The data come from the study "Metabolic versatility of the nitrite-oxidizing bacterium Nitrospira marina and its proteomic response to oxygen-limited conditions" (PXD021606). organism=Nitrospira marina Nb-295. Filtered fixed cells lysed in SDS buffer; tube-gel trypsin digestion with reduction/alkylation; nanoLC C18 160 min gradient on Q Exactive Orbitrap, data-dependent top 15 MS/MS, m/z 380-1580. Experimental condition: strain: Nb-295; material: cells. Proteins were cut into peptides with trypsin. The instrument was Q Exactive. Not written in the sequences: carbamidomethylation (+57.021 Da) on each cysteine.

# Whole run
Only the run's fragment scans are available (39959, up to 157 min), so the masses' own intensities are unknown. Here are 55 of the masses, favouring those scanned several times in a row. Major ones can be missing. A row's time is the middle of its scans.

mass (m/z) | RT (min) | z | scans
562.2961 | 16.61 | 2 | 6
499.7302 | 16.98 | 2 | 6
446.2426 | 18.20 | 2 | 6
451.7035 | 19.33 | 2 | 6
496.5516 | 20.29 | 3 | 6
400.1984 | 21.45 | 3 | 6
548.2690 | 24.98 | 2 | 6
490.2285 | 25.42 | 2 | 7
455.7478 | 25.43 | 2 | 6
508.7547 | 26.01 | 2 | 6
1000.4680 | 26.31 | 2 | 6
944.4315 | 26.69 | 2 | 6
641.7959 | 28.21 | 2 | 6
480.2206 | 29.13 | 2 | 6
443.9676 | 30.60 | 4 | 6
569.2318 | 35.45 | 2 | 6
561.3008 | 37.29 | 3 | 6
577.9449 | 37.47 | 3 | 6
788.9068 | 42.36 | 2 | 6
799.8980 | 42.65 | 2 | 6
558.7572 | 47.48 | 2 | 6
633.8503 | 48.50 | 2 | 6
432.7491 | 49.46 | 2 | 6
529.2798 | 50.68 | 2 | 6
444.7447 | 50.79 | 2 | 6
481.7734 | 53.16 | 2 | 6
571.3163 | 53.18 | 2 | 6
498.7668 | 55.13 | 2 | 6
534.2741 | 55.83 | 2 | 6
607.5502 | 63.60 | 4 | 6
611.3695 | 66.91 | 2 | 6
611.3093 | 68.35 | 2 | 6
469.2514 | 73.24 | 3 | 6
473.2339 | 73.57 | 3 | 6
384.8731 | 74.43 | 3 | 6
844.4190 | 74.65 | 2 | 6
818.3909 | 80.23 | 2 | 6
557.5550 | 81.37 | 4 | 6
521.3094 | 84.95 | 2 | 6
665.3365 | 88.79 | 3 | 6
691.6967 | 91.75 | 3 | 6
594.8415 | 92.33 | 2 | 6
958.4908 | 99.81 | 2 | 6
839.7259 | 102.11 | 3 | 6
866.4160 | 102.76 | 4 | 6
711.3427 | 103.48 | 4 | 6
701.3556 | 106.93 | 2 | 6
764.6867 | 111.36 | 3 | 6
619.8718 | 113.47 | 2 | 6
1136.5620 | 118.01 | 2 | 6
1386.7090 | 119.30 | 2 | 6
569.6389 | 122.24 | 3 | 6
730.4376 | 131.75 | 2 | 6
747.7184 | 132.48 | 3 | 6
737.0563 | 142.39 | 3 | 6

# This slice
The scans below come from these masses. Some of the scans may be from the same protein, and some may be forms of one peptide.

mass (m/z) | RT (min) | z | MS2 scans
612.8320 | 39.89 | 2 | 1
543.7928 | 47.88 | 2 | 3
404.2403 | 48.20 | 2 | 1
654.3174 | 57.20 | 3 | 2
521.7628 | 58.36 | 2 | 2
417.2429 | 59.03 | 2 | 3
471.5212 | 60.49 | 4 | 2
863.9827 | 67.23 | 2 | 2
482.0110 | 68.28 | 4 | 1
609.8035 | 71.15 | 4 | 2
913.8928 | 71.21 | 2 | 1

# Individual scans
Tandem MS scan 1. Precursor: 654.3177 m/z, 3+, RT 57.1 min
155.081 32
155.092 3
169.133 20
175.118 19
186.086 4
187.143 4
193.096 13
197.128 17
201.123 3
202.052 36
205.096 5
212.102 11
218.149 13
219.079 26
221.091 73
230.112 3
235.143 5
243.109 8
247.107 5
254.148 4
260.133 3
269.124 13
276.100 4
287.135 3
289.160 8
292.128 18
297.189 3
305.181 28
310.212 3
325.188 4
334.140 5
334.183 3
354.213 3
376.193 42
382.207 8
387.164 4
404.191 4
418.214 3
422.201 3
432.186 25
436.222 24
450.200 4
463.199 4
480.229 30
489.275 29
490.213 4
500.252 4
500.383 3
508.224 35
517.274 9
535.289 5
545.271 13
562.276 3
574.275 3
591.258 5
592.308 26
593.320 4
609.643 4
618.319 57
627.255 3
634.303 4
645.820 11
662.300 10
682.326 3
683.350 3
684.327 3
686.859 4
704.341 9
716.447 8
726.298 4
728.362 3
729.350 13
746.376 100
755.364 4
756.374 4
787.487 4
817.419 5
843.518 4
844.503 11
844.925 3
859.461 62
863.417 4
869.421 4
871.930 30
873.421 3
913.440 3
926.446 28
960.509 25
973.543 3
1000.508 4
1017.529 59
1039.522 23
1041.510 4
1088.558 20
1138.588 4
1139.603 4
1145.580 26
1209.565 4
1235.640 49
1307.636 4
Peptide call: AM(ox)GGQQHPVLGNYGVMSAK
Conf.: 99%
Peaks accounted for: 618.319 = y12^2, 1235.640 = y12, 155.081 = b2-CH4SO, 871.930 = y17^2, 926.446 = y9, 305.181 = y3, 219.079 = b2, 592.308 = y6, 436.222 = y4, 1039.522 = y10, 218.149 = y2, 269.124 = b4-CH4SO, 212.102 = b3-CH4SO, 662.300 = b7-CH4SO, 517.274 = y5-H2O, 243.109 = int GGQ, 535.289 = y5, 869.421 = y8, 755.364 = y7, 276.100 = b3, 726.298 = b7, 1138.588 = y11, 863.417 = y17-NH3^2, 686.859 = y13^2, 201.123 = y2-NH3, 310.212 = int PVL, 418.214 = y4-H2O

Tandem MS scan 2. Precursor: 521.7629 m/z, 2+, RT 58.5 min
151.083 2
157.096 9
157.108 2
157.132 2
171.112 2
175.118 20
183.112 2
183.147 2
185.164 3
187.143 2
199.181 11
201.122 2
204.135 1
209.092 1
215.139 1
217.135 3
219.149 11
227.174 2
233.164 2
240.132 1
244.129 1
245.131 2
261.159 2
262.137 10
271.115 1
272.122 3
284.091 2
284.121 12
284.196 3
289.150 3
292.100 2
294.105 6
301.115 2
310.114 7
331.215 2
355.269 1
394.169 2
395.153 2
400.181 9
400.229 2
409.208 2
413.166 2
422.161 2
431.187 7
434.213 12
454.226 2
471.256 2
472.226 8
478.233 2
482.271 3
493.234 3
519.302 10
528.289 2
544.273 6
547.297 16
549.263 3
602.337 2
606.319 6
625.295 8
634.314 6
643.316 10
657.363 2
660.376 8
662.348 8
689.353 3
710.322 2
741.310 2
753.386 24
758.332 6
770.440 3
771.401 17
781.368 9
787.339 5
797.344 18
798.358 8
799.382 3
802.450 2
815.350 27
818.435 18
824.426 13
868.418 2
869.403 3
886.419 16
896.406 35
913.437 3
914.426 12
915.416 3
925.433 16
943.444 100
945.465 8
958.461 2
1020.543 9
Peptide call: VGDQVLFDK + a sodium ion in place of a proton (+21.982 Da) (site open)
Conf.: 90%
Peaks accounted for: 943.444 = y8, 896.406 = b8, 753.386 = y6-H2O, 771.401 = y6, 886.419 = y7, 925.433 = y8-H2O, 284.121 = y2, 400.181 = b4, 157.096 = b2, 472.226 = y8^2, 431.187 = y3, 544.273 = y4, 272.122 = b3, 869.403 = y7-NH3, 233.164 = int LF-CO, 868.418 = y7-H2O, 261.159 = int LF, 301.115 = int GDQ, 244.129 = a3

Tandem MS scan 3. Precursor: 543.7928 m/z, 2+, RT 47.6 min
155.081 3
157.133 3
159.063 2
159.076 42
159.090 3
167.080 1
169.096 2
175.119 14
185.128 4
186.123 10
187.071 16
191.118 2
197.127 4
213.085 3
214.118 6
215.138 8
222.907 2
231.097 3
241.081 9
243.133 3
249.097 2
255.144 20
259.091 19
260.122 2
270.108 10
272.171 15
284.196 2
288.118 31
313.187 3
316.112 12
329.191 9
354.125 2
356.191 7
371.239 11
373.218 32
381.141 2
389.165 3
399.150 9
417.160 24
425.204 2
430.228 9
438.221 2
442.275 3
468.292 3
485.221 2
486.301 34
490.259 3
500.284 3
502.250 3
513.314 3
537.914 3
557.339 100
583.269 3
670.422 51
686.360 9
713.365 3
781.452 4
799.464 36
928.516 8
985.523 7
Peptide call: unassigned

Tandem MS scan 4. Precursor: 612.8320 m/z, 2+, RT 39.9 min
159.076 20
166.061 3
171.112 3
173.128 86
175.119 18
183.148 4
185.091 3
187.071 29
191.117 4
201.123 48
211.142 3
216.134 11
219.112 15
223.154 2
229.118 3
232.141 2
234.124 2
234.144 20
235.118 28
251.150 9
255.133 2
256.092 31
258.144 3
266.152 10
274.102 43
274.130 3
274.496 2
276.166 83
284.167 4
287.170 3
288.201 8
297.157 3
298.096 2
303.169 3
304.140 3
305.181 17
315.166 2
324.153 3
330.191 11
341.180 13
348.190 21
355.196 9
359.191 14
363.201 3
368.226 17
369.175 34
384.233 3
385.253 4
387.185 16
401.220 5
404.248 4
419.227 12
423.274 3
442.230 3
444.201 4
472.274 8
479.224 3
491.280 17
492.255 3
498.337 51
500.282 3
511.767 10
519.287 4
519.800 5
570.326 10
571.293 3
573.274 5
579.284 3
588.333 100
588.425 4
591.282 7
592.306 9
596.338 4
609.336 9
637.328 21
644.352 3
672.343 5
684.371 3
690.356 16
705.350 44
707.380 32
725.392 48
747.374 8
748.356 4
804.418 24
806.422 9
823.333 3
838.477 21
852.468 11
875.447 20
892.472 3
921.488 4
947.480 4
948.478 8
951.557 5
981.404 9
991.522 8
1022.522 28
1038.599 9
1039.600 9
Peptide call: GESLIHPSVASK
Conf.: 99%
Peaks accounted for: 588.333 = y6, 725.392 = y7, 274.102 = b3, 369.175 = b4-H2O, 707.380 = y7-H2O, 256.092 = b3-H2O, 187.071 = b2, 838.477 = y8, 637.328 = b6, 159.076 = a2, 234.144 = y2, 305.181 = y3, 491.280 = y5, 387.185 = b4, 359.191 = a4, 216.134 = y2-H2O, 570.326 = y6-H2O, 355.196 = int PSVA, 1039.600 = y10 13C, 609.336 = a6, 1038.599 = y10, 991.522 = b10, 519.800 = y10^2, 951.557 = y9, 404.248 = y4, 442.230 = int PSVAS, 363.201 = y7^2, 258.144 = int SVA, 287.170 = y3-H2O

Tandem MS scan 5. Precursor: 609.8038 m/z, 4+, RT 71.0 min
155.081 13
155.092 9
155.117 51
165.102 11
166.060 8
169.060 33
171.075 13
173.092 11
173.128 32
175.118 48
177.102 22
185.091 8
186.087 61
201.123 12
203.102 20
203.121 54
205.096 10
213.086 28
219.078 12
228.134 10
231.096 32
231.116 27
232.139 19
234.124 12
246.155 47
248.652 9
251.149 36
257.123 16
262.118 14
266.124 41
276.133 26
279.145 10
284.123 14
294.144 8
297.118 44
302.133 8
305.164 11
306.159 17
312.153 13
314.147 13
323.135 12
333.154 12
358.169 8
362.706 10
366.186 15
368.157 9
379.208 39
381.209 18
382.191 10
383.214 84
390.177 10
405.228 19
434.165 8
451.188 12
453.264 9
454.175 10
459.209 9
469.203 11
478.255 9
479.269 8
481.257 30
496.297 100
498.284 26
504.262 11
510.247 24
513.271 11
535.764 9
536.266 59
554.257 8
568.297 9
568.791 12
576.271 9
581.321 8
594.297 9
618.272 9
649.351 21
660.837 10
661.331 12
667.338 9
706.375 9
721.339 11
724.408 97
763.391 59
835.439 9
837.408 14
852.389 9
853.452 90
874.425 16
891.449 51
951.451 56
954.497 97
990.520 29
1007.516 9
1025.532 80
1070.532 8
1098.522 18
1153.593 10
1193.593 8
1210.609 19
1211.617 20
Peptide call: VMIHQPMGGFQGQATEIDIHAR
Conf.: 99%
Peaks accounted for: 496.297 = y4, 724.408 = y6, 954.497 = y8, 853.452 = y7, 383.214 = y3, 1025.532 = y9, 186.087 = int QG, 951.451 = b9, 203.121 = a2, 175.118 = y1, 246.155 = y2, 266.124 = int HQ, 379.208 = int IHQ, 251.149 = int IH, 231.096 = int TE, 481.257 = b4, 213.086 = int TE-H2O, 231.116 = b2, 276.133 = int FQ, 510.247 = int MIHQ, 177.102 = int GF-CO, 1211.617 = y11 13C, 203.102 = int TE-CO, 1210.609 = y11, 1098.522 = b10, 257.123 = int GQA, 366.186 = y3-NH3, 284.123 = int ATE-H2O, 837.408 = b7, 262.118 = int GGF, 314.147 = int QGQ, 155.081 = int AT-H2O, 661.331 = y12-NH3^2, 333.154 = int GFQ, 568.791 = y10-NH3^2, 504.262 = y9-H2O^2, 305.164 = b5^2, 173.092 = int AT, 513.271 = y9^2, 362.706 = y6^2, 382.191 = int MIH, 660.837 = y12-H2O^2, 1153.593 = y10, 205.096 = int GF, 390.177 = int GGFQ, 835.439 = y7-H2O, 706.375 = b6, 1007.516 = y9-H2O, 453.264 = a4, 248.652 = y4^2, 594.297 = y5-NH3, 459.209 = int TEID, 568.297 = y10-H2O^2, 618.272 = int PMGGFQ, 479.269 = y4-NH3, 358.169 = int GQAT, 302.133 = int ATE, 1193.593 = y11-NH3

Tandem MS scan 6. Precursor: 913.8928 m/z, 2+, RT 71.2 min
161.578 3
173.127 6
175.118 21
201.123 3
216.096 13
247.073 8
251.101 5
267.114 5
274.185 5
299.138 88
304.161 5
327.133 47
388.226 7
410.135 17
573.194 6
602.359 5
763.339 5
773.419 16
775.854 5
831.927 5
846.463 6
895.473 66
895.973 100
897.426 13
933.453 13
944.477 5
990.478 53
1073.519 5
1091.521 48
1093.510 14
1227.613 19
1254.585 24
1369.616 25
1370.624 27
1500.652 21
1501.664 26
Peptide call: none found

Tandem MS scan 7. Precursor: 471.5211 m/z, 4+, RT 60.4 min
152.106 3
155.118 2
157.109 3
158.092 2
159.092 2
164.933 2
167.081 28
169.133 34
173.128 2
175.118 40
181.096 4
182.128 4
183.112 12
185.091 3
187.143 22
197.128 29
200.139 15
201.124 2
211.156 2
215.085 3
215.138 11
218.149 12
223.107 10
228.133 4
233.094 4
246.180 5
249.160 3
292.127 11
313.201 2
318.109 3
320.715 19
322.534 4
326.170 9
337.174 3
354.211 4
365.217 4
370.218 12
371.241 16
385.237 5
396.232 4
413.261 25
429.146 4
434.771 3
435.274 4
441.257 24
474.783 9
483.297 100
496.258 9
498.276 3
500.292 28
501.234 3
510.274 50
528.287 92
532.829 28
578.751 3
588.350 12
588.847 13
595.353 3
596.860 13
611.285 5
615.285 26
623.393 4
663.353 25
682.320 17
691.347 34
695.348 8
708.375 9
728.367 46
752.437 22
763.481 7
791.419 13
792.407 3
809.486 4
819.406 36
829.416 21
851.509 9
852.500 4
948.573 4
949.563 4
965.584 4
Peptide call: RVGGASYQVPVE(me)IR(me)PAR
Conf.: 30%
Other possibilities: none of these (confidence 70%)
Peaks accounted for: 483.297 = y8^2, 528.287 = b6, 510.274 = b6-H2O, 175.118 = y1, 819.406 = b8, 169.133 = int VP-CO, 691.347 = b7, 197.128 = int VP, 532.829 = y9^2, 500.292 = a6, 413.261 = a5, 663.353 = a7, 441.257 = b5, 752.437 = y6-NH3, 200.139 = int QV-CO, 588.847 = y10-NH3^2 13C, 596.860 = y10^2, 791.419 = a8, 370.218 = b4, 588.350 = y10-NH3^2, 292.127 = int YQ, 851.509 = y7-NH3, 474.783 = y8-NH3^2, 385.237 = y6^2, 965.584 = y8, 228.133 = int QV, 322.534 = y8^3, 435.274 = y7^2 13C, 434.771 = y7^2, 337.174 = b7-H2O^2, 157.109 = y1-H2O, 158.092 = y1-NH3, 313.201 = b3

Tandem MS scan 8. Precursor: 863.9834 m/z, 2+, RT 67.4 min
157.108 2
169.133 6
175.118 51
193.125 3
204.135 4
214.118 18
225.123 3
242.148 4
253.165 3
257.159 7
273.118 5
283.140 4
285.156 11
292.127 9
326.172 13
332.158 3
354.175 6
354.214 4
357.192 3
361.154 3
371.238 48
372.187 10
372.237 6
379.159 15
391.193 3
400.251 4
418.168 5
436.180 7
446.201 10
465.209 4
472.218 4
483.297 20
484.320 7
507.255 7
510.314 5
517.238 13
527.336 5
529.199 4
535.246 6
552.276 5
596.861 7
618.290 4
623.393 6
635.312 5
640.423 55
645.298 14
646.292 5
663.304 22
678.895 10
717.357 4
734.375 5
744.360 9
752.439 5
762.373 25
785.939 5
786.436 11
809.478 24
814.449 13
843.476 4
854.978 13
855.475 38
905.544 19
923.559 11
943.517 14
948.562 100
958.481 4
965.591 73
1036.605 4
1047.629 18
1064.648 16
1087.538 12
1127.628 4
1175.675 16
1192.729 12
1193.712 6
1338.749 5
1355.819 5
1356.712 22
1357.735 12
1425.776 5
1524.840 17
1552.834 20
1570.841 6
Peptide call: no reliable match

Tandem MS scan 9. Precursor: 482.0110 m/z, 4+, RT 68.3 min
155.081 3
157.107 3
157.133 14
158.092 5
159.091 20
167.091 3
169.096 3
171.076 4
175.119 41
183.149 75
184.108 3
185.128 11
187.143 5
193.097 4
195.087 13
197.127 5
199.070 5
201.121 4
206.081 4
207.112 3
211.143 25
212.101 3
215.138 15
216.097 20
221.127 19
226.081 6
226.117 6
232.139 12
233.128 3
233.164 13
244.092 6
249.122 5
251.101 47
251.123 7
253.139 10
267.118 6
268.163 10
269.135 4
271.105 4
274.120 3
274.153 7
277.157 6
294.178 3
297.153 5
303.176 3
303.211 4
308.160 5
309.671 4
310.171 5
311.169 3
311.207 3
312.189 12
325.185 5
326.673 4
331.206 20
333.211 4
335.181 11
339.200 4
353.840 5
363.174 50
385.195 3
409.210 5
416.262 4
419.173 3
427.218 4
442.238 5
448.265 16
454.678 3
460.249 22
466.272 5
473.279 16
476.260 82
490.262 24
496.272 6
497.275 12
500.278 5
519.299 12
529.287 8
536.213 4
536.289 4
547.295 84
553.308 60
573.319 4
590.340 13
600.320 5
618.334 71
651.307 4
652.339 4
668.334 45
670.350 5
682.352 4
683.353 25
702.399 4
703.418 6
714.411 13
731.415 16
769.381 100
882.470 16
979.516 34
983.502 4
Peptide call: no confident match

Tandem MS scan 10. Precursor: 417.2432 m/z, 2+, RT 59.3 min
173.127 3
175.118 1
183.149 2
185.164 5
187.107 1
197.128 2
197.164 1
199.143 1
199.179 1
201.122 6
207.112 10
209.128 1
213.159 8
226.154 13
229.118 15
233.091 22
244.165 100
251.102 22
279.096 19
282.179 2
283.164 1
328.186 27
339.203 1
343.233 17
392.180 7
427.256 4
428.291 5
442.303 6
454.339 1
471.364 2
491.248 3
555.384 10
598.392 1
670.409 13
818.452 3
Peptide call: YDLVVPK
Conf.: 99%
Peaks accounted for: 244.165 = y2, 328.186 = int DLV, 251.102 = a2, 279.096 = b2, 343.233 = y3, 229.118 = int DL, 226.154 = y2-H2O, 670.409 = y6, 555.384 = y5, 213.159 = int LV, 392.180 = b3, 201.122 = int DL-CO, 442.303 = y4, 185.164 = int LV-CO, 427.256 = int DLVV, 491.248 = b4, 197.128 = int VP, 199.143 = int VV

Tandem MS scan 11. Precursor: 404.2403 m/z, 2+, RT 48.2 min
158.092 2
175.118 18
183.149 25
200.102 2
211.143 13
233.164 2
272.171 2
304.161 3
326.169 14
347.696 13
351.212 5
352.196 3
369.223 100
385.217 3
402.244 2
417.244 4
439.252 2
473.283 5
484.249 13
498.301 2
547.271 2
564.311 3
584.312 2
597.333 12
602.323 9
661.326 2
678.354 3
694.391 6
Peptide call: DIPLPPR
Conf.: 85%
Other possibilities: none of these (confidence 15%)
Peaks accounted for: 369.223 = y3, 183.149 = int IP-CO, 175.118 = y1, 326.169 = b3, 211.143 = int IP, 351.212 = y3-H2O, 352.196 = y3-NH3, 272.171 = y2, 439.252 = b4, 158.092 = y1-NH3

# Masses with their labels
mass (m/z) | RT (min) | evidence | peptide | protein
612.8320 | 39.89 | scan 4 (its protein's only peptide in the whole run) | GESLIHPSVASK | liaR (rests on one peptide)
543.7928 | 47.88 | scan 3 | no label | -
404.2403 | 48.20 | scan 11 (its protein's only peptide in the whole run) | DIPLPPR | Polymerase nucleotidyl transferase domain-containing protein (D8PFB2) (rests on one peptide)
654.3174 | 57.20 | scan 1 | AM(ox)GGQQHPVLGNYGVMSAK | Ubiquinol oxidase (Electrogenic, proton-motive force generating) (A0ABN7LFD5)
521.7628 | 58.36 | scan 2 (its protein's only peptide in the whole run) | VGDQVLFDK with a sodium ion in place of a proton (+21.982 Da); the site is not settled | groS (rests on one peptide)
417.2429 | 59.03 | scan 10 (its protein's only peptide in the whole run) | YDLVVPK | Putative Transcriptional regulator ModE (A0A0K2GAI8) (rests on one peptide)
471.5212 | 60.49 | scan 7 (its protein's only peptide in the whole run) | RVGGASYQVPVE(me)IR(me)PAR (only a guess) | rpsG, if the peptide is right (rests on one peptide)
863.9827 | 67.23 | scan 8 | no label | -
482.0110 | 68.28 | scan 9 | no label | -
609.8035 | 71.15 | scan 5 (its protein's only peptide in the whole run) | VMIHQPMGGFQGQATEIDIHAR | clpP (rests on one peptide)
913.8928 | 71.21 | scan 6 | no label | -